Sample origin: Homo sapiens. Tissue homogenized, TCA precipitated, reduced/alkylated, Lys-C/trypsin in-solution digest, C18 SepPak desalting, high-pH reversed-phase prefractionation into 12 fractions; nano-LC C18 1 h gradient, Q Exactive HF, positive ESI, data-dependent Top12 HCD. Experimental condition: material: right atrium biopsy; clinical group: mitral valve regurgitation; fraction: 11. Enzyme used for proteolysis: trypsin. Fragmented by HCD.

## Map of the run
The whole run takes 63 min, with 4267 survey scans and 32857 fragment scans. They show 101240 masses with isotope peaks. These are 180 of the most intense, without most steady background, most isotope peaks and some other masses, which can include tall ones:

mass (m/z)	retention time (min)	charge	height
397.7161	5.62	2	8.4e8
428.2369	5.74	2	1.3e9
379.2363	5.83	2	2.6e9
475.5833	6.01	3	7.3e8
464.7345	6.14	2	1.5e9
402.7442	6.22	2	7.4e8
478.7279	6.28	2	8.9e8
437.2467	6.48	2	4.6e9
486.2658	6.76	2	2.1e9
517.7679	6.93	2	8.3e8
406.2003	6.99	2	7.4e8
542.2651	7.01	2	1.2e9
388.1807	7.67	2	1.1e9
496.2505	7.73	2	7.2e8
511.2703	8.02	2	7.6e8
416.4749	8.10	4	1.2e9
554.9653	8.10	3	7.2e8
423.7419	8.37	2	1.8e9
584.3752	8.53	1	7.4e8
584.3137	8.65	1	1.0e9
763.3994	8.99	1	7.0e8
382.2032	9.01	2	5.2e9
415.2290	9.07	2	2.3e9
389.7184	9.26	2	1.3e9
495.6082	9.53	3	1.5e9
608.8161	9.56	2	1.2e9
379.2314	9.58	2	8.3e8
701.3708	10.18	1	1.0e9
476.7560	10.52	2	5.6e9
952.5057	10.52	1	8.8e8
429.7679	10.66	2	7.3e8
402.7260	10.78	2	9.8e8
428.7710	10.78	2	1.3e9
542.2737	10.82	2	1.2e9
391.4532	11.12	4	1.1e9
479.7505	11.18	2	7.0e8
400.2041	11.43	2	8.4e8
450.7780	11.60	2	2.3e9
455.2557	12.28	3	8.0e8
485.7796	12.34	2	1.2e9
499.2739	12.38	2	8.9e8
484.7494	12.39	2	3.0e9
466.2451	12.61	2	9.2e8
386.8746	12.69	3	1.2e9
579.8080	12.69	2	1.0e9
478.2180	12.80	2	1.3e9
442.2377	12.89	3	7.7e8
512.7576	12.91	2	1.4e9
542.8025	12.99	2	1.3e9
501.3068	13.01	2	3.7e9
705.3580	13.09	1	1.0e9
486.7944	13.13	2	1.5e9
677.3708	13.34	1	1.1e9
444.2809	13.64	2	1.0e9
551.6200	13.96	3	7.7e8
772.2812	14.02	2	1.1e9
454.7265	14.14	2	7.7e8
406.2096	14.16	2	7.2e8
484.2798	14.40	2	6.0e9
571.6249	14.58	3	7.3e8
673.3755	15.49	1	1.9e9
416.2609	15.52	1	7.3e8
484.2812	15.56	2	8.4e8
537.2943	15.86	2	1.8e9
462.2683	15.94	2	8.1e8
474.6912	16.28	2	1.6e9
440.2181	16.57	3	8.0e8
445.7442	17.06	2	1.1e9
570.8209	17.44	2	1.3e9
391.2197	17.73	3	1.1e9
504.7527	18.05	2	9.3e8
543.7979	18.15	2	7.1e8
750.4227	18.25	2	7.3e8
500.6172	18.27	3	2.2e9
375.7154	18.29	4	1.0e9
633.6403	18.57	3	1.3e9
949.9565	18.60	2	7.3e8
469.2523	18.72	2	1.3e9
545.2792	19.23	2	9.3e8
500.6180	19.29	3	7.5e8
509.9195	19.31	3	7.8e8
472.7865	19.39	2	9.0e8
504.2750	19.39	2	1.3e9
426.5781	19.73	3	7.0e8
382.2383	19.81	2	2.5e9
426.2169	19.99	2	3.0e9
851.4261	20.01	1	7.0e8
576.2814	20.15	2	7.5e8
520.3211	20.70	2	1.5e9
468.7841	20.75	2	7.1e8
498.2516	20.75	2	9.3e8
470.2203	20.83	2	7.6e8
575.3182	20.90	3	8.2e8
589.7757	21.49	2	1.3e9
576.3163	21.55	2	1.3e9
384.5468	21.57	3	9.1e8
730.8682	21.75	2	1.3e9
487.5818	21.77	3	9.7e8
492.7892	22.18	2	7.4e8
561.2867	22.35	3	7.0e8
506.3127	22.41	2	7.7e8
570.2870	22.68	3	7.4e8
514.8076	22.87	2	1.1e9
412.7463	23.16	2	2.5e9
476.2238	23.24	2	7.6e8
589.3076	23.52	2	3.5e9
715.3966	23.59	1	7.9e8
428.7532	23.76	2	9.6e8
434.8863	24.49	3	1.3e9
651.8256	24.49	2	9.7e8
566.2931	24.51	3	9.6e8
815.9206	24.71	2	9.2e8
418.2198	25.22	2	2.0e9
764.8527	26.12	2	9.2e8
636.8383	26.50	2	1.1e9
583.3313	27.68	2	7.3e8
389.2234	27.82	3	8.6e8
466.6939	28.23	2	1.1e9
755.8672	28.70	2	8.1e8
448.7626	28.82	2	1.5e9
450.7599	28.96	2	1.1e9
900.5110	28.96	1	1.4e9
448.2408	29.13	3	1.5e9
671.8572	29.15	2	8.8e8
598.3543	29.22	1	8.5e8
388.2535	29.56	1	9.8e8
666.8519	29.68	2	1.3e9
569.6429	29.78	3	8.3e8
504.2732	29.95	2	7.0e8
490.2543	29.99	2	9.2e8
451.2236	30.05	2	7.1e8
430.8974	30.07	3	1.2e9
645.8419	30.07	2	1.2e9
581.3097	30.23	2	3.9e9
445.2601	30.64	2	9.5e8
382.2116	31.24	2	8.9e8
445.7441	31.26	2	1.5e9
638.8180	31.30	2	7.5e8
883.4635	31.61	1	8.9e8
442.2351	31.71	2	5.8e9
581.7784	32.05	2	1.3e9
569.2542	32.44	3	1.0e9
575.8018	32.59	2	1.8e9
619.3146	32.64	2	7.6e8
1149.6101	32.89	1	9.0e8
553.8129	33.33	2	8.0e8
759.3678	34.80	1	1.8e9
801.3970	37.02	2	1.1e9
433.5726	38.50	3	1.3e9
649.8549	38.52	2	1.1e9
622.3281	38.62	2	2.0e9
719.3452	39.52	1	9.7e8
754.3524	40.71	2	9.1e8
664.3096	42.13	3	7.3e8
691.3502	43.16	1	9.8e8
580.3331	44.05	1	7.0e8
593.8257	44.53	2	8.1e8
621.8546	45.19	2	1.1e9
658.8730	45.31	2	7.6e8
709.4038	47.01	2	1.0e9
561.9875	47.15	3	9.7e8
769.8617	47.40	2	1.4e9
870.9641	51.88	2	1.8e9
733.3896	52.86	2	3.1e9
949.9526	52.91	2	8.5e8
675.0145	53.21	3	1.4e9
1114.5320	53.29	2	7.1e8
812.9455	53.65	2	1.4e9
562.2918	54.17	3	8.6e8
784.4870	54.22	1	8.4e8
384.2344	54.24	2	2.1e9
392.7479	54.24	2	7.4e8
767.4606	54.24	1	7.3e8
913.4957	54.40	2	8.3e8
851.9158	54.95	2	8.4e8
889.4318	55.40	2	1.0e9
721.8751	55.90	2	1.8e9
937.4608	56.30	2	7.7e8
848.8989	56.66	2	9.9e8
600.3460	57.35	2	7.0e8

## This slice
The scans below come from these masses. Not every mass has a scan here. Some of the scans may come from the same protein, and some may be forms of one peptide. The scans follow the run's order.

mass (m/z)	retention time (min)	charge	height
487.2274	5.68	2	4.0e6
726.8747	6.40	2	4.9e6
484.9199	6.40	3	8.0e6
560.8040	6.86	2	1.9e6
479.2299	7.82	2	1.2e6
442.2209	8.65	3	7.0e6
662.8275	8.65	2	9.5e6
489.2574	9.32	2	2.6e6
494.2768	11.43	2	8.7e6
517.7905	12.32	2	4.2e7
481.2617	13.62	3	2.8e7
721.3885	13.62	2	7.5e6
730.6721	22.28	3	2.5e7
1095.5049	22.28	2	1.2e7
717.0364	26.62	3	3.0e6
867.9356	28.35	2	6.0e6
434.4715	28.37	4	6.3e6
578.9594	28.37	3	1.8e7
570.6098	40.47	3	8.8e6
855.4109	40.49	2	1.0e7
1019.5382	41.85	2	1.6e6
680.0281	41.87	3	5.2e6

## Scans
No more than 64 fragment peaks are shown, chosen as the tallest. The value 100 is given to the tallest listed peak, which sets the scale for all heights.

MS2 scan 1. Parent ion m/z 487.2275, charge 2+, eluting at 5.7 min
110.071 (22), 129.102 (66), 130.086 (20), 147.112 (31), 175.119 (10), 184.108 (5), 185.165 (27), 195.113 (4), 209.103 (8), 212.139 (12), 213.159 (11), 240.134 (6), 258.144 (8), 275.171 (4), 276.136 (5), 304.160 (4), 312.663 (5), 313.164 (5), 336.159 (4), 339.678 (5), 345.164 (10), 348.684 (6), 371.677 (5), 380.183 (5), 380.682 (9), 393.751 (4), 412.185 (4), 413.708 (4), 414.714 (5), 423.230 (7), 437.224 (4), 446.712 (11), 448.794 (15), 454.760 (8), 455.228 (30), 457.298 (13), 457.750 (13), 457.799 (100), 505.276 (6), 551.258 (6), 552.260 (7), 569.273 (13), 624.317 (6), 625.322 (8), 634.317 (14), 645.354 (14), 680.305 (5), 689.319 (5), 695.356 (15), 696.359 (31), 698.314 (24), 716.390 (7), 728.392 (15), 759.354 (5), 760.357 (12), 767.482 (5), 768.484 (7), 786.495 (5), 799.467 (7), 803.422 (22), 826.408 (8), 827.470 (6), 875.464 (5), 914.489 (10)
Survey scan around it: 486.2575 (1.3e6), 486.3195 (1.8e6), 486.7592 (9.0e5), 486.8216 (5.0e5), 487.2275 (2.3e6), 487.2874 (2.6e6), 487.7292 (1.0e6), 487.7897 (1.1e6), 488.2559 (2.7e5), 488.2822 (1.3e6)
Candidates, best first:
  M[Oxidation]KEFM[Oxidation]QK 0.99
From: Calretinin (CALB2, P22676)
Matched peaks: 129.10 y1-H2O, 130.09 y1-NH3, 147.11 y1, 212.14 b2-CH4SO, 258.14 y2-NH3, 275.17 y2, 276.14 b2, 413.71 y6^2, 455.23 parent-CH4SO^2, 505.28 y4-CH4SO, 551.26 y4-H2O, 569.27 y4, 634.32 y5-CH4SO, 680.31 y5-H2O, 698.31 y5, 826.41 y6

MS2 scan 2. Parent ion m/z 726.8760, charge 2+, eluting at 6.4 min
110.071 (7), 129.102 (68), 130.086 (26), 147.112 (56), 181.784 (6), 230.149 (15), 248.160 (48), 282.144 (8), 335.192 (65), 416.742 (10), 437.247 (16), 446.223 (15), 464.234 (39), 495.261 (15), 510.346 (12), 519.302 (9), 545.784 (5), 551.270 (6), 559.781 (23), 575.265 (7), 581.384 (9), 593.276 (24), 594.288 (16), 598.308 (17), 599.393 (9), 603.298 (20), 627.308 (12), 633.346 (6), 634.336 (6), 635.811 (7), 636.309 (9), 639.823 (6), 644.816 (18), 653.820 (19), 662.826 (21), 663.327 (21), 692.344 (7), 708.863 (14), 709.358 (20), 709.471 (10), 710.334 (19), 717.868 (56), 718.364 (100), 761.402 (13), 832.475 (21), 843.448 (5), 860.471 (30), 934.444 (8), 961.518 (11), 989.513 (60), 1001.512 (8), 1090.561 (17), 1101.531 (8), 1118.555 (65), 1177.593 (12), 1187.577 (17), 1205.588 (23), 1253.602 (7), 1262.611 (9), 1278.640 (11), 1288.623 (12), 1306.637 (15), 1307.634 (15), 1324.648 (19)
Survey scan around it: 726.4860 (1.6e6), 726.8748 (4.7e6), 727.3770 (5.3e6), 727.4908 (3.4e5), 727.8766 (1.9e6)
Candidates, best first:
  KAYRNQVEESTK 0.99
From: Sarcolemmal membrane-associated protein (SLMAP, Q14BN4)
Matched peaks: 129.10 y1-H2O, 130.09 y1-NH3, 147.11 y1, 230.15 y2-H2O, 248.16 y2, 335.19 y3, 446.22 y4-H2O, 464.23 y4, 495.26 b8^2, 519.30 b4, 551.27 b9-NH3^2, 559.78 b9^2, 575.27 y5-H2O, 593.28 y5, 594.29 b10-H2O^2, 603.30 b10^2, 627.31 y10^2, 633.35 b5, 644.82 b11-H2O^2, 653.82 b11^2, 662.83 y11^2, 663.33 y11^2 13C, 692.34 y6, 717.87 parent-H2O^2, 718.36 parent-NH3^2, 761.40 b6, 832.48 a7, 843.45 b7-NH3, 860.47 b7, 934.44 y8, 961.52 a8, 989.51 b8, 1090.56 a9, 1101.53 b9-NH3, 1118.56 b9, 1177.59 a10, 1187.58 b10-H2O, 1205.59 b10, 1253.60 y10, 1278.64 a11, 1288.62 b11-H2O, 1306.64 b11, 1307.63 b11 13C, 1324.65 y11

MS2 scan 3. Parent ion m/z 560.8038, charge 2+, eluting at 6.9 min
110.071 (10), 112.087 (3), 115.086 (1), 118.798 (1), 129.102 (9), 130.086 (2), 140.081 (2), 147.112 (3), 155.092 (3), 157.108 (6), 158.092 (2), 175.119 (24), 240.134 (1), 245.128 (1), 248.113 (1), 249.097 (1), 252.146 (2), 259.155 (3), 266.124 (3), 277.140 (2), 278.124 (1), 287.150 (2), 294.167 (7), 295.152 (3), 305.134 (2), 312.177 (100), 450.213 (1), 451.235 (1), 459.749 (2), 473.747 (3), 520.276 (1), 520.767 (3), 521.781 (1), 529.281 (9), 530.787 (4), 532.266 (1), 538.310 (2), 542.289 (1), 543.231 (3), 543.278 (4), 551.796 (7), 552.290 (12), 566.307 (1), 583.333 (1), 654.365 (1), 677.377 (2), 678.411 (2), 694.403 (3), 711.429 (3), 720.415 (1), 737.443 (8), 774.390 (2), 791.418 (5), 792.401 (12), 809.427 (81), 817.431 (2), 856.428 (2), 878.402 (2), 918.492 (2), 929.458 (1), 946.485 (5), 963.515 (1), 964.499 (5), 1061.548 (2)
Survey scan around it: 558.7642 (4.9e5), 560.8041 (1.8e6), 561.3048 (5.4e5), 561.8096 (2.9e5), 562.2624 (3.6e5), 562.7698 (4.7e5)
Candidates, best first:
  RFYVKDHR 0.99
From: CDGSH iron-sulfur domain-containing protein 1 (CISD1, Q9NZ45)
Matched peaks: 110.07 imm. H, 112.09 imm. R-NH3, 157.11 y1-H2O, 158.09 y1-NH3, 175.12 y1, 287.15 b2-NH3, 294.17 y2-H2O, 295.15 y2-NH3, 312.18 y2, 450.21 b3-NH3, 473.75 b7^2, 538.31 a4, 551.80 parent-H2O^2, 552.29 parent-NH3^2, 566.31 b4, 654.37 y5, 677.38 b5-NH3, 694.40 b5, 791.42 b6-H2O, 792.40 b6-NH3, 809.43 b6, 817.43 y6, 918.49 a7, 929.46 b7-NH3, 946.49 b7, 964.50 y7

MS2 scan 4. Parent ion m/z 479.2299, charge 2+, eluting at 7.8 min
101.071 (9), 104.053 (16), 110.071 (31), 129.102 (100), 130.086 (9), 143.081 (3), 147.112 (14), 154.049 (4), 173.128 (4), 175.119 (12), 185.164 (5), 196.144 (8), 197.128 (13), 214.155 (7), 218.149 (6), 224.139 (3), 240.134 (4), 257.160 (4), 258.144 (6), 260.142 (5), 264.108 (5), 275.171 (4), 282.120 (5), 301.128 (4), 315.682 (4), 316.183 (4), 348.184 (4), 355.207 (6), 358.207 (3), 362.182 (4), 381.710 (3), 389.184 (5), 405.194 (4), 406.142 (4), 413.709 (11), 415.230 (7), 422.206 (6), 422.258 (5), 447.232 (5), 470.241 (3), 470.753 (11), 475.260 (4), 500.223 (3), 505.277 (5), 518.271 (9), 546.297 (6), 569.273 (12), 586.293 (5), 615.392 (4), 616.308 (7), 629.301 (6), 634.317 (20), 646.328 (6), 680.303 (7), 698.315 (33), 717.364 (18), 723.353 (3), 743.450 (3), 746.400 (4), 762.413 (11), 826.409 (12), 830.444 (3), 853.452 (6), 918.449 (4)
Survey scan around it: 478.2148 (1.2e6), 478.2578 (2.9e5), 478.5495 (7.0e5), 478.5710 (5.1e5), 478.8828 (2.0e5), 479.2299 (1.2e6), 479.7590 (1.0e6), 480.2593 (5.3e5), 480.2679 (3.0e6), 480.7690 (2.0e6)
Relative to scan 1, this peptide measures about 16.00 Da lighter. The peaks in common include that scan's y1, y2, y4, y5, y6 and y6^2. Shifted by that mass: scan 1's b2 to 260.14.
Candidates, best first:
  MKEFM[Oxidation]QK 0.99
From: Calretinin (CALB2, P22676)
Matched peaks: 101.07 imm. Q, 104.05 imm. M, 129.10 y1-H2O, 130.09 y1-NH3, 147.11 y1, 257.16 y2-H2O, 258.14 y2-NH3, 260.14 b2, 275.17 y2, 358.21 y3-CH4SO, 381.71 y6-CH4SO^2, 389.18 b3, 405.19 y6-NH3^2, 413.71 y6^2, 422.21 y3, 447.23 parent-CH4SO^2, 505.28 y4-CH4SO, 569.27 y4, 634.32 y5-CH4SO, 680.30 y5-H2O, 698.32 y5, 762.41 y6-CH4SO, 826.41 y6

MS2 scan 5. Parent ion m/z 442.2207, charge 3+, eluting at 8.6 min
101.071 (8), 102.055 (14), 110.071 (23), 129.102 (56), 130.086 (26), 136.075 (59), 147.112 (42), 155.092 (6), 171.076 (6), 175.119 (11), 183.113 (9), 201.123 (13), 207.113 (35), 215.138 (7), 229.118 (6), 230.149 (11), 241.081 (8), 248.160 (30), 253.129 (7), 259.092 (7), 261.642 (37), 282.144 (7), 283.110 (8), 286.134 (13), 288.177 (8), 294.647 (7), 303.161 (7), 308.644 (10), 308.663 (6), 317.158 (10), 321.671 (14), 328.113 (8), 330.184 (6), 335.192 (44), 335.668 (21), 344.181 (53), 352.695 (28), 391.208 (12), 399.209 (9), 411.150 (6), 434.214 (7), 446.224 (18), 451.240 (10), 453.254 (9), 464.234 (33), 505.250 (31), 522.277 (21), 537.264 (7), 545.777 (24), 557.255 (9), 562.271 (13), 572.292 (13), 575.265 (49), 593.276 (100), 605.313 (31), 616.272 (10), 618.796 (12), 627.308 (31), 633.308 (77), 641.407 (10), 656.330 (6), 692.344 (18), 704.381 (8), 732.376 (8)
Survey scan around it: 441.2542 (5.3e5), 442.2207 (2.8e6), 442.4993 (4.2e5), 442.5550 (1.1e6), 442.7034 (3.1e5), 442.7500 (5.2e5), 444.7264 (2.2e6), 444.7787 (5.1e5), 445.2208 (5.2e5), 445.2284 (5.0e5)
Compared with scan 2, this peptide measures about 128.10 Da lighter. Shared peaks include that scan's y1, y2, y3, y4, y5, y6 and y10^2. Moved by the same mass: scan 2's b4 to 391.21 (b3 here), b5 to 505.25 (b4 here), b6 to 633.31 (b5 here), b7 to 732.38 (b6 here).
Candidates, best first:
  AYRNQVEESTK 0.99
From: Sarcolemmal membrane-associated protein (SLMAP, Q14BN4)
Matched peaks: 101.07 imm. Q, 102.06 imm. E, 129.10 y1-H2O, 130.09 y1-NH3, 136.08 imm. Y, 147.11 y1, 201.12 int. VE-CO, 207.11 a2, 229.12 int. VE, 230.15 y2-H2O, 241.08 int. EE-H2O, 248.16 y2, 253.13 b4^2, 259.09 int. EE, 308.64 b5-NH3^2, 317.16 b5^2, 335.19 y3, 391.21 b3, 399.21 int. RNQ, 434.21 int. YRN, 446.22 y4-H2O, 464.23 y4, 505.25 b4, 537.26 y9-NH3^2, 545.78 y9^2, 562.27 int. YRNQ, 575.27 y5-H2O, 593.28 y5, 605.31 a5, 618.80 y10-NH3^2, 627.31 y10^2, 633.31 b5, 692.34 y6, 704.38 a6, 732.38 b6

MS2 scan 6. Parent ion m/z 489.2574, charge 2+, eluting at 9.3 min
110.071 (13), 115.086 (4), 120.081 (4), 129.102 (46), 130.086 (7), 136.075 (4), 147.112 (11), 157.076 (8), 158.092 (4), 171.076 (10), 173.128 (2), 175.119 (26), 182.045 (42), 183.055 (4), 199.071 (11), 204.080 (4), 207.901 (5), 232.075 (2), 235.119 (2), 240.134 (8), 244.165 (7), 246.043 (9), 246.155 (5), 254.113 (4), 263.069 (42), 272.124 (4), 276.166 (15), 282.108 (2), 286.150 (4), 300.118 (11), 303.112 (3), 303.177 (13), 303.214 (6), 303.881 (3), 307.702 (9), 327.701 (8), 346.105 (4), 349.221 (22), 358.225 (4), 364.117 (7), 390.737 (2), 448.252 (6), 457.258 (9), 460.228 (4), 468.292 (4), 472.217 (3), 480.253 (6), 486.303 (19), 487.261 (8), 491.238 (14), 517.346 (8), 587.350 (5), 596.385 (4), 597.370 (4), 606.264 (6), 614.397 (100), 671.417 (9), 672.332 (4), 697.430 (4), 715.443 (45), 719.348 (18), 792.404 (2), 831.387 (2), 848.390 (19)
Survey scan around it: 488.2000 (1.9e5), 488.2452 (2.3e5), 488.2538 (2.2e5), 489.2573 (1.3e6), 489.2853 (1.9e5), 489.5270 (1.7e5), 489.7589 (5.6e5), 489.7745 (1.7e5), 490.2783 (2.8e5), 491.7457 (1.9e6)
Candidates, best first:
  DM[Oxidation]TPTIRK 0.99
From: Receptor-binding cancer antigen expressed on SiSo cells (EBAG9, O00559)
Matched peaks: 129.10 y1-H2O, 130.09 y1-NH3, 147.11 y1, 199.07 b2-CH4SO, 263.07 b2, 300.12 b3-CH4SO, 303.21 y2, 307.70 y5^2, 346.11 b3-H2O, 349.22 y6-H2O^2, 358.23 y6^2, 364.12 b3, 457.26 parent-CH4SO^2, 468.29 int. PTIR, 480.25 parent-H2O^2, 517.35 y4, 596.39 y5-H2O, 597.37 y5-NH3, 614.40 y5, 697.43 y6-H2O, 715.44 y6

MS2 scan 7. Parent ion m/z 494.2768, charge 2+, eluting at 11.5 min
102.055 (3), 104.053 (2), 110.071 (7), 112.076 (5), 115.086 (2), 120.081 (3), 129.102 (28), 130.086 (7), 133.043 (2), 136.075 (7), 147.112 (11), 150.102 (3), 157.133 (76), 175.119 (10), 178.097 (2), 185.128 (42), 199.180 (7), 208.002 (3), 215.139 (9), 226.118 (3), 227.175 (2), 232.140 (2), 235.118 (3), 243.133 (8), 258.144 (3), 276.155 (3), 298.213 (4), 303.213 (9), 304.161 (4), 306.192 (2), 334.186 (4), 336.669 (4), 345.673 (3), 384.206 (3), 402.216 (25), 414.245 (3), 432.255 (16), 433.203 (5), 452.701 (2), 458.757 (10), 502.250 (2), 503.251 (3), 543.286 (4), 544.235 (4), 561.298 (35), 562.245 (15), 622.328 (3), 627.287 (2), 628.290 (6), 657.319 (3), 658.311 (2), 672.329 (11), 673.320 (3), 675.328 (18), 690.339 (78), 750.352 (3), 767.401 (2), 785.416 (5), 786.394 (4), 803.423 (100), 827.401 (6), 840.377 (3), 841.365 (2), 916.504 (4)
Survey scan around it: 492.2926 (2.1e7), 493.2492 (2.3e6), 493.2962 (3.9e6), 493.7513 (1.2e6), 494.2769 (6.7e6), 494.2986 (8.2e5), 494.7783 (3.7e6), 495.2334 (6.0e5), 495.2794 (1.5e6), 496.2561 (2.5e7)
Candidates, best first:
  ALLEEERK 0.99
From: Sarcolemmal membrane-associated protein (SLMAP, Q14BN4)
Matched peaks: 102.06 imm. E, 129.10 y1-H2O, 130.09 y1-NH3, 147.11 y1, 157.13 a2, 185.13 b2, 199.18 int. LL-CO, 215.14 int. LE-CO, 227.18 int. LL, 243.13 int. LE, 298.21 b3, 303.21 y2, 336.67 y5-H2O^2, 345.67 y5^2, 402.22 y6^2, 414.25 y3-H2O, 432.26 y3, 458.76 y7^2, 543.29 y4-H2O, 544.24 int. EEER, 561.30 y4, 672.33 y5-H2O, 690.34 y5, 785.42 y6-H2O, 786.39 y6-NH3, 803.42 y6, 916.50 y7

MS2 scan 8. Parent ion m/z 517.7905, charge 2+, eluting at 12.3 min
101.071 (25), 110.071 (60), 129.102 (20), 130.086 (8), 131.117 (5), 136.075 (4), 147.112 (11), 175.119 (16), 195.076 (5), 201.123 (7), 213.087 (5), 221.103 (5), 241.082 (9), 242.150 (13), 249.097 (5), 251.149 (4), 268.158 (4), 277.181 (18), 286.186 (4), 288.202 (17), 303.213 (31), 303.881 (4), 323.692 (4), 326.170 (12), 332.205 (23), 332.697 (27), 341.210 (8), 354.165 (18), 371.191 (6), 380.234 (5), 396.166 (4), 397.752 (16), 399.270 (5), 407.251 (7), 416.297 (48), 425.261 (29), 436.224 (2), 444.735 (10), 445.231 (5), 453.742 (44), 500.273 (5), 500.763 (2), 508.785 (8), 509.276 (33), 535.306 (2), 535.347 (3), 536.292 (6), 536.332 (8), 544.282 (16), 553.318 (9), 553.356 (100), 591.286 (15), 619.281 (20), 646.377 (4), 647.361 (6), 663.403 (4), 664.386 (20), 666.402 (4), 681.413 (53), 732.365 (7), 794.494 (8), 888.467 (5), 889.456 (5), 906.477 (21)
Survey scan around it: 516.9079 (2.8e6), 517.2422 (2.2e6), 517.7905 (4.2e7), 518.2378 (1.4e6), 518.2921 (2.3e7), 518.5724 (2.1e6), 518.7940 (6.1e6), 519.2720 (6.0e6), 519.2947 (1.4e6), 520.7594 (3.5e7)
Candidates, best first:
  [Gln->pyro-Glu]-QEIQHLRK 0.99
From: Sarcolemmal membrane-associated protein (SLMAP, Q14BN4)
Matched peaks: 101.07 imm. Q, 110.07 imm. H, 129.10 y1-H2O, 130.09 y1-NH3, 147.11 y1, 213.09 a2, 241.08 b2, 242.15 int. IQ, 251.15 int. HL, 277.18 y4^2, 286.19 y2-NH3, 303.21 y2, 326.17 a3, 332.70 y5-NH3^2, 341.21 y5^2, 354.17 b3, 371.19 int. EIQ, 397.75 y6^2, 399.27 y3-NH3, 407.25 int. HLR, 416.30 y3, 436.22 b7-NH3^2, 444.74 b7^2, 508.79 parent-H2O^2, 509.28 parent-NH3^2, 535.31 int. QHLR, 535.35 y4-H2O, 536.33 y4-NH3, 553.36 y4, 591.29 a5, 619.28 b5, 664.39 y5-NH3, 681.41 y5, 732.37 b6, 794.49 y6, 888.47 b7

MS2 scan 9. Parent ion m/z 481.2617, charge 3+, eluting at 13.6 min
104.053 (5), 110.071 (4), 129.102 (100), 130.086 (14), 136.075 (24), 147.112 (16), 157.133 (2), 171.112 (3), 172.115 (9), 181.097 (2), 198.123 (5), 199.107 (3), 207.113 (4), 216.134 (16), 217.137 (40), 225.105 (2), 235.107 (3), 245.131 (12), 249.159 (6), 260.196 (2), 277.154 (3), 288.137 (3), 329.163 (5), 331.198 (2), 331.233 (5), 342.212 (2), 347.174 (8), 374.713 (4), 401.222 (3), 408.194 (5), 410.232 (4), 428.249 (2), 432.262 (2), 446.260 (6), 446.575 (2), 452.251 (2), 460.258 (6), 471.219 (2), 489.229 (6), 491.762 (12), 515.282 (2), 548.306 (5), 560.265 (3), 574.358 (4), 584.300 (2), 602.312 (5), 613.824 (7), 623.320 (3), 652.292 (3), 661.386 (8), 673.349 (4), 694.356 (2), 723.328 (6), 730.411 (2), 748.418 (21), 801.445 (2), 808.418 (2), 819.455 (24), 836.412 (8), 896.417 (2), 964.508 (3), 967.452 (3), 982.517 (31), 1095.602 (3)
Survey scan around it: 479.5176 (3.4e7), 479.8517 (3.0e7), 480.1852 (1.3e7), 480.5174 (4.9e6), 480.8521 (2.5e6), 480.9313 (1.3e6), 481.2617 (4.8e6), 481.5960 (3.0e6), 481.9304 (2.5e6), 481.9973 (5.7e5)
Candidates, best first:
  SKMIYASSKDAIK 0.99
From: Cofilin-1 (CFL1, P23528) (or a close relative)
Matched peaks: 104.05 imm. M, 129.10 y1-H2O, 130.09 y1-NH3, 136.08 imm. Y, 147.11 y1, 198.12 b2-H2O, 199.11 b2-NH3, 207.11 int. YA-CO, 216.13 b2, 217.14 int. MI-CO, 235.11 int. YA, 245.13 int. MI, 249.16 int. IY-CO, 260.20 y2, 277.15 int. IY, 329.16 b3-H2O, 331.20 y6^2, 331.23 y3, 347.17 b3, 374.71 y7^2, 401.22 y8-H2O^2, 408.19 int. MIY, 410.23 y8^2, 428.25 y4-H2O, 432.26 a4, 446.26 y4, 452.25 y12^3, 460.26 b4, 491.76 y9^2, 548.31 y10^2, 574.36 y5, 613.82 y11^2, 623.32 b5, 661.39 y6, 694.36 b6, 730.41 y7-H2O, 748.42 y7, 801.45 y8-H2O, 819.46 y8, 964.51 y9-H2O, 982.52 y9, 1095.60 y10

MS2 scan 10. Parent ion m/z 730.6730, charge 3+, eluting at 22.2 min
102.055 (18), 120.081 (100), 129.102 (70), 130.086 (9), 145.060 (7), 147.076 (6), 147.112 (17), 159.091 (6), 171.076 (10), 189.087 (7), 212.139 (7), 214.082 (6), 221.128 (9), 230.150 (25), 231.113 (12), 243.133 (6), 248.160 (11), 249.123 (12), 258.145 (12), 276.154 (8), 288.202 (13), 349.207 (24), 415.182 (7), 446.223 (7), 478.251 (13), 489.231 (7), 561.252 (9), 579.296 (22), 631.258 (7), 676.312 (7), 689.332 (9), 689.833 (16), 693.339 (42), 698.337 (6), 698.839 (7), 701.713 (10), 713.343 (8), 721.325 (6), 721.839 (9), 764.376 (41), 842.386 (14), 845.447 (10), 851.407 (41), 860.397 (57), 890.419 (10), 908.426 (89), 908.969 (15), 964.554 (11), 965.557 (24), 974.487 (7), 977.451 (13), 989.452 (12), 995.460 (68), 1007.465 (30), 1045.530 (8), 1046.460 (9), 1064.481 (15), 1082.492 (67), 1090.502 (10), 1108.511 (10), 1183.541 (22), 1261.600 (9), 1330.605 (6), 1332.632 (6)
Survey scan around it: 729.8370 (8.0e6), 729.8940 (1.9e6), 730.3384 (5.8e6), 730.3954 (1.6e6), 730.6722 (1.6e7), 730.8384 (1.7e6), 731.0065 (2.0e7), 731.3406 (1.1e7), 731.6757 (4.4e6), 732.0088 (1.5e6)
Candidates, best first:
  TKSEN[Deamidated]GLEFTSSGSANTETTK 0.98
From: Non-selective voltage-gated ion channel VDAC1 (VDAC1, P21796)
Matched peaks: 102.06 imm. E, 120.08 imm. F, 129.10 y1-H2O, 130.09 y1-NH3, 145.06 int. SG, 147.11 y1, 171.08 int. TS-H2O, 189.09 int. TS, 212.14 b2-H2O, 221.13 int. FT-CO, 230.15 b2, 231.11 y4-NH3^2, 243.13 int. LE, 248.16 y2, 249.12 int. FT, 349.21 y3, 415.18 int. EN[Deamidated]GL, 446.22 b4, 478.25 y4, 489.23 y10-H2O^2, 561.25 b5, 579.30 y5, 676.31 y6-NH3, 693.34 y6, 713.34 b7-H2O, 721.33 y14-H2O^2, 764.38 y7, 842.39 b8-H2O, 851.41 y8, 860.40 b8, 890.42 y9-H2O, 908.43 y9, 977.45 y10-H2O, 989.45 b9-H2O, 995.46 y10, 1007.47 b9, 1064.48 y11-H2O, 1082.49 y11, 1090.50 b10-H2O, 1108.51 b10, 1183.54 y12, 1330.61 y13

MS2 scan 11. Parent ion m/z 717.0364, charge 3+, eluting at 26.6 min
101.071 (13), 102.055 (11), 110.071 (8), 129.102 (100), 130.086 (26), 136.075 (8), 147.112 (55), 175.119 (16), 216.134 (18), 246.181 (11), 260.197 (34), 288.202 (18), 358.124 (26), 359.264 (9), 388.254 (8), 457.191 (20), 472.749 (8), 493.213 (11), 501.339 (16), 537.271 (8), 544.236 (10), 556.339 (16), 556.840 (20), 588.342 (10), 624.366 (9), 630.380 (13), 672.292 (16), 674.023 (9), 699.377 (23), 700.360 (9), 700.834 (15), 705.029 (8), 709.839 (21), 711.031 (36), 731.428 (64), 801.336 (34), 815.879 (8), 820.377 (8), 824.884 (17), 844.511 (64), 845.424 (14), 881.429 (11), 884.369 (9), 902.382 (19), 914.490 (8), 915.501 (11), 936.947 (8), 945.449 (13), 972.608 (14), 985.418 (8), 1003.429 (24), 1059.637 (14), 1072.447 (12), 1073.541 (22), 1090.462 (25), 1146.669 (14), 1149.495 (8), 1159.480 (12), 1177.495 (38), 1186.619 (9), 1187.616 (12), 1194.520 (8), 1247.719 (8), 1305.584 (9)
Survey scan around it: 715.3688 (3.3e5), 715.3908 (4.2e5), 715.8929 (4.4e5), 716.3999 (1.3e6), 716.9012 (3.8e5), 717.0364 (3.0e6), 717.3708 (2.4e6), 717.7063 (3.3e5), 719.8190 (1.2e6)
Candidates, best first:
  EREEQETTSSKITELQLK 0.98
From: Nucleoprotein TPR (TPR, P12270)
Matched peaks: 101.07 imm. Q, 102.06 a1, 129.10 y1-H2O, 130.09 y1-NH3, 147.11 y1, 216.13 int. SK, 260.20 y2, 388.25 y3, 493.21 b8-H2O^2, 501.34 y4, 544.24 b4, 624.37 y11^2, 630.38 y5, 672.29 b5, 674.02 y17^3, 700.83 b12-H2O^2, 709.84 b12^2, 711.03 parent-H2O^3, 731.43 y6, 801.34 b6, 815.88 b14-H2O^2, 824.88 b14^2, 844.51 y7, 881.43 b15^2, 884.37 b7-H2O, 902.38 b7, 936.95 b16-NH3^2, 945.45 b16^2, 972.61 y8, 985.42 b8-H2O, 1003.43 b8, 1059.64 y9, 1072.45 b9-H2O, 1090.46 b9, 1146.67 y10, 1149.50 a10, 1159.48 b10-H2O, 1177.50 b10, 1247.72 y11, 1305.58 b11

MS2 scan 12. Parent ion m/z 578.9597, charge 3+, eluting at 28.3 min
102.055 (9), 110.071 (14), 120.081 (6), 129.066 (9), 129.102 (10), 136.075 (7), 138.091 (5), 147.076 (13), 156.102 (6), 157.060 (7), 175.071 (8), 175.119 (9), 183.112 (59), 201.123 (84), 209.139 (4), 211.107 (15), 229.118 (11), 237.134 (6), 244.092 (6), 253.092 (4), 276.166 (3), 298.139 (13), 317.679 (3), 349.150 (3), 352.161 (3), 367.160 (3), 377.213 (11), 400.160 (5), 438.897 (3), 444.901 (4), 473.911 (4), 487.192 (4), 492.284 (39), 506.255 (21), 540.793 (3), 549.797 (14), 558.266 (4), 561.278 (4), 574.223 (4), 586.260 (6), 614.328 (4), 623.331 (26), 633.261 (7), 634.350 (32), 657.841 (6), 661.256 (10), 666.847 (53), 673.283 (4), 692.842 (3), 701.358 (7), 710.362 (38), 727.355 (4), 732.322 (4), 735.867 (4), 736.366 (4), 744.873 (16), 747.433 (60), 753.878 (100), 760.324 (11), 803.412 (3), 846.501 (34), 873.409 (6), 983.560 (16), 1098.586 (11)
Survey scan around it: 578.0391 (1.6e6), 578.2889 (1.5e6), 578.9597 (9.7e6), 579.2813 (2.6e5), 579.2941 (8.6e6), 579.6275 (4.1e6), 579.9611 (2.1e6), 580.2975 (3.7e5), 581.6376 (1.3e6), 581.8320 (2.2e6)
Candidates, best first:
  EVSSSFDHVIKETTR 0.99
From: Mitochondrial carrier homolog 2 (MTCH2, Q9Y6C9)
Matched peaks: 102.06 a1, 110.07 imm. H, 120.08 imm. F, 147.08 int. SS-CO, 157.06 int. SS-H2O, 175.07 int. SS, 175.12 y1, 201.12 a2, 209.14 int. HV-CO, 211.11 b2-H2O, 229.12 b2, 237.13 int. HV, 253.09 int. DH, 276.17 y2, 298.14 b3-H2O, 317.68 y5^2, 352.16 int. DHV, 377.21 y3, 400.16 int. FDH, 473.91 y12^3, 487.19 int. SFDH, 492.28 y8^2, 506.26 y4, 540.79 y9-H2O^2, 549.80 y9^2, 614.33 y10-H2O^2, 623.33 y10^2, 634.35 y5, 657.84 y11-H2O^2, 666.85 y11^2, 701.36 y12-H2O^2, 710.36 y12^2, 744.87 y13-H2O^2, 747.43 y6, 753.88 y13^2, 803.41 y14^2, 846.50 y7, 983.56 y8, 1098.59 y9

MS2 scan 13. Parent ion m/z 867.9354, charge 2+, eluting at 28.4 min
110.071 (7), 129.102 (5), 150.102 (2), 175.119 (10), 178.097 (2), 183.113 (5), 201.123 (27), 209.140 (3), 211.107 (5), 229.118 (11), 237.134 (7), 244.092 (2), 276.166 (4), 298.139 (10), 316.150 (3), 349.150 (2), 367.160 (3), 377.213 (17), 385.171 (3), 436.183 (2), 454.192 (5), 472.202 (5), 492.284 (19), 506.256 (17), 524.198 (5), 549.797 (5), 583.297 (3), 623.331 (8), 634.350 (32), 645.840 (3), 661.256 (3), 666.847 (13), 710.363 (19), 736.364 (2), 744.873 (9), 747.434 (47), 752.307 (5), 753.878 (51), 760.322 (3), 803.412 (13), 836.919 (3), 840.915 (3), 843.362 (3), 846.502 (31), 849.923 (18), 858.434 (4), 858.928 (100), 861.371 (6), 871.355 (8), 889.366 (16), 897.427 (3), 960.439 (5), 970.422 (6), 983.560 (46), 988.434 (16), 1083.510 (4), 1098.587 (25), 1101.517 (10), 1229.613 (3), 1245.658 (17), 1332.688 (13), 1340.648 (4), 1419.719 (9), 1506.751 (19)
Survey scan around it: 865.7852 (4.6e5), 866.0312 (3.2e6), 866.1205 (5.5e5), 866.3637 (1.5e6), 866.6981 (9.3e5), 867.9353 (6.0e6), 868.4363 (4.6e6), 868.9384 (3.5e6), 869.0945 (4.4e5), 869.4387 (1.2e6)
The same neutral mass as scan 12, at another charge and at about the same time. Shared peaks include that scan's y8^2, y9, y9^2, y10^2, y11^2, y12^2, y13^2 and y14^2.
Candidates, best first:
  EVSSSFDHVIKETTR 0.99
From: Mitochondrial carrier homolog 2 (MTCH2, Q9Y6C9)
Matched peaks: 110.07 imm. H, 175.12 y1, 201.12 a2, 209.14 int. HV-CO, 211.11 b2-H2O, 229.12 b2, 237.13 int. HV, 276.17 y2, 298.14 b3-H2O, 316.15 b3, 377.21 y3, 385.17 b4-H2O, 436.18 b8-H2O^2, 472.20 b5-H2O, 492.28 y8^2, 506.26 y4, 549.80 y9^2, 623.33 y10^2, 634.35 y5, 666.85 y11^2, 710.36 y12^2, 744.87 y13-H2O^2, 747.43 y6, 752.31 b7, 753.88 y13^2, 803.41 y14^2, 846.50 y7, 858.93 parent-H2O^2, 861.37 a8, 871.36 b8-H2O, 889.37 b8, 960.44 a9, 970.42 b9-H2O, 983.56 y8, 988.43 b9, 1083.51 b10-H2O, 1098.59 y9, 1101.52 b10, 1229.61 b11, 1245.66 y10, 1332.69 y11, 1340.65 b12-H2O, 1419.72 y12, 1506.75 y13

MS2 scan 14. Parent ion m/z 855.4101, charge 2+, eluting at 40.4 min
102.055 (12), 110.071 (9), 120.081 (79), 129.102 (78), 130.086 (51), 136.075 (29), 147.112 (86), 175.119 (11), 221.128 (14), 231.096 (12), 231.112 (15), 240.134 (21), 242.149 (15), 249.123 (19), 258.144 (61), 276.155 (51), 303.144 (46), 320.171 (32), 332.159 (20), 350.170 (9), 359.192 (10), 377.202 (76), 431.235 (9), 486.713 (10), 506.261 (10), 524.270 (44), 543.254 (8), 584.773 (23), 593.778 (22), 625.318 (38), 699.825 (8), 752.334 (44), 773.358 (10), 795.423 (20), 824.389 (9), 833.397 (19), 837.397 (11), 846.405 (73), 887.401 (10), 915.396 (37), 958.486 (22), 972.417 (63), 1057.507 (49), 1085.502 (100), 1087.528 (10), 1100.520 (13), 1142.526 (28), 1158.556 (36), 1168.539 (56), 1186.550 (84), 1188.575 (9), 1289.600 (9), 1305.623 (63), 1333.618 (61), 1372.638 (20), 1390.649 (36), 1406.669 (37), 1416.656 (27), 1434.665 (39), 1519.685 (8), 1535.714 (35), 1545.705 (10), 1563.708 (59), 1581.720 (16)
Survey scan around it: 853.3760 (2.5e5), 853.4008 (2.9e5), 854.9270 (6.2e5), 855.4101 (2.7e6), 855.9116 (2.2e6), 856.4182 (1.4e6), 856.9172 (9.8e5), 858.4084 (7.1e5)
Candidates, best first:
  YRW[Oxidation]TEYGLTFTEK 0.90
From: Non-selective voltage-gated ion channel VDAC1 (VDAC1, P21796)
Matched peaks: 102.06 imm. E, 120.08 imm. F, 129.10 y1-H2O, 130.09 y1-NH3, 136.08 imm. Y, 147.11 y1, 221.13 int. TF-CO, 231.10 int. TE, 231.11 int. TF-H2O, 249.12 int. TF, 258.14 y2-H2O, 276.16 y2, 303.14 b2-NH3, 320.17 b2, 332.16 int. TFT-H2O, 350.17 int. TFT, 359.19 y3-H2O, 377.20 y3, 486.71 b7^2, 506.26 y4-H2O, 524.27 y4, 543.25 b8^2, 584.77 b9-H2O^2, 593.78 b9^2, 625.32 y5, 752.33 b5, 773.36 b12-H2O^2, 795.42 y7, 846.41 parent-H2O^2, 887.40 a6, 915.40 b6, 958.49 y8, 972.42 b7, 1057.51 a8, 1085.50 b8, 1087.53 y9, 1158.56 a9, 1168.54 b9-H2O, 1186.55 b9, 1188.58 y10, 1305.62 a10, 1333.62 b10, 1372.64 y11-H2O, 1390.65 y11, 1406.67 a11, 1416.66 b11-H2O, 1434.67 b11, 1535.71 a12, 1545.71 b12-H2O, 1563.71 b12

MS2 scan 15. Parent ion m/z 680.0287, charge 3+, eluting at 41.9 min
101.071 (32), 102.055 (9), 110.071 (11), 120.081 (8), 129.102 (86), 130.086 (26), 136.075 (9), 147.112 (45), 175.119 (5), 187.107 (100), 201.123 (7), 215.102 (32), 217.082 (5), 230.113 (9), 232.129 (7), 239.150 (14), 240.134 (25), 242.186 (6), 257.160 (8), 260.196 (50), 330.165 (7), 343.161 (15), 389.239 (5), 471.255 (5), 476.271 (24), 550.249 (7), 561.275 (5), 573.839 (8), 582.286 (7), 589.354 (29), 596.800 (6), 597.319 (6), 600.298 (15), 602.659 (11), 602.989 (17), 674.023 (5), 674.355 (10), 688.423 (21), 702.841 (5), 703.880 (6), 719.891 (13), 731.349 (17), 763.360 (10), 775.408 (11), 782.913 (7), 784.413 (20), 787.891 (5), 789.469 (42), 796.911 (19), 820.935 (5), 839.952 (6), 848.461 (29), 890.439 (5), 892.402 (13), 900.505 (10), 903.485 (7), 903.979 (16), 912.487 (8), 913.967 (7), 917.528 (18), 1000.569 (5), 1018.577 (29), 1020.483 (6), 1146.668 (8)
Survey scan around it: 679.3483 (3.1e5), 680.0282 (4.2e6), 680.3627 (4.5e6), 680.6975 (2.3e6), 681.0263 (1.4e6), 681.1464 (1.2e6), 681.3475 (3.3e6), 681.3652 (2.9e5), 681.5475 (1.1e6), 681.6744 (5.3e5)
Candidates, best first:
  DVQKEYEKTQTVLSELK 0.99
From: Sarcolemmal membrane-associated protein (SLMAP, Q14BN4)
Matched peaks: 101.07 imm. Q, 102.06 imm. E, 129.10 y1-H2O, 130.09 y1-NH3, 136.08 imm. Y, 147.11 y1, 187.11 a2, 201.12 int. TV, 215.10 b2, 217.08 int. SE, 230.11 int. TQ, 242.19 y2-H2O, 257.16 int. QK, 260.20 y2, 330.17 int. LSE, 343.16 b3, 389.24 y3, 471.26 b4, 476.27 y4, 550.25 int. KEYE, 561.28 b9^2, 573.84 y10^2, 582.29 b5-H2O, 589.35 y5, 600.30 b5, 674.02 parent-H2O^3, 674.36 parent-NH3^3, 688.42 y6, 719.89 y12^2, 763.36 b6, 775.41 y13-H2O^2, 784.41 y13^2, 789.47 y7, 839.95 y14-NH3^2, 848.46 y14^2, 892.40 b7, 900.51 y8-NH3, 903.49 y15-H2O^2, 903.98 y15-NH3^2, 912.49 y15^2, 917.53 y8, 1000.57 y9-H2O, 1018.58 y9, 1146.67 y10

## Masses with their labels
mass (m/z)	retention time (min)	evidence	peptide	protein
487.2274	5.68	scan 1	M[Oxidation]KEFM[Oxidation]QK	CALB2
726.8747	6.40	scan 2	KAYRNQVEESTK	SLMAP
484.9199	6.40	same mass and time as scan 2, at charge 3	KAYRNQVEESTK	SLMAP
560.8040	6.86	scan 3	RFYVKDHR	CISD1
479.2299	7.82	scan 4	MKEFM[Oxidation]QK	CALB2
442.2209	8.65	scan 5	AYRNQVEESTK	SLMAP
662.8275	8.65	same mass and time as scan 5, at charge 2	AYRNQVEESTK	SLMAP
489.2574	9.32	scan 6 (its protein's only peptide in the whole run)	DM[Oxidation]TPTIRK	EBAG9 (rests on one peptide)
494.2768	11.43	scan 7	ALLEEERK	SLMAP
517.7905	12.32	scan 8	[Gln->pyro-Glu]-QEIQHLRK	SLMAP
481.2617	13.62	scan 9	SKMIYASSKDAIK	CFL1 (or a close relative)
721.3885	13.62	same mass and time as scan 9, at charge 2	SKMIYASSKDAIK	CFL1 (or a close relative)
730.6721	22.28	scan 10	TKSEN[Deamidated]GLEFTSSGSANTETTK	VDAC1
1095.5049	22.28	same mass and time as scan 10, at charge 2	TKSEN[Deamidated]GLEFTSSGSANTETTK	VDAC1
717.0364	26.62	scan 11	EREEQETTSSKITELQLK	TPR
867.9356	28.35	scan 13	EVSSSFDHVIKETTR	MTCH2
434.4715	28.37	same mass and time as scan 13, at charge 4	EVSSSFDHVIKETTR	MTCH2
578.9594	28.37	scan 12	EVSSSFDHVIKETTR	MTCH2
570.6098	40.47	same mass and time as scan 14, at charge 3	YRW[Oxidation]TEYGLTFTEK	VDAC1
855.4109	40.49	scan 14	YRW[Oxidation]TEYGLTFTEK	VDAC1
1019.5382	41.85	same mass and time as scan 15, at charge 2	DVQKEYEKTQTVLSELK	SLMAP
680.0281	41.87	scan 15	DVQKEYEKTQTVLSELK	SLMAP

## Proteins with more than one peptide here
- Scans 2, 5, 7, 8 and 15: 5 peptides of Sarcolemmal membrane-associated protein (SLMAP, Q14BN4). These scans cover residues 497-504, 525-543 and 749-765 of its 828 residues.
- Scans 10 and 14: 2 peptides of Non-selective voltage-gated ion channel VDAC1 (VDAC1, P21796). These scans cover residues 33-53 and 62-74 of its 283 residues.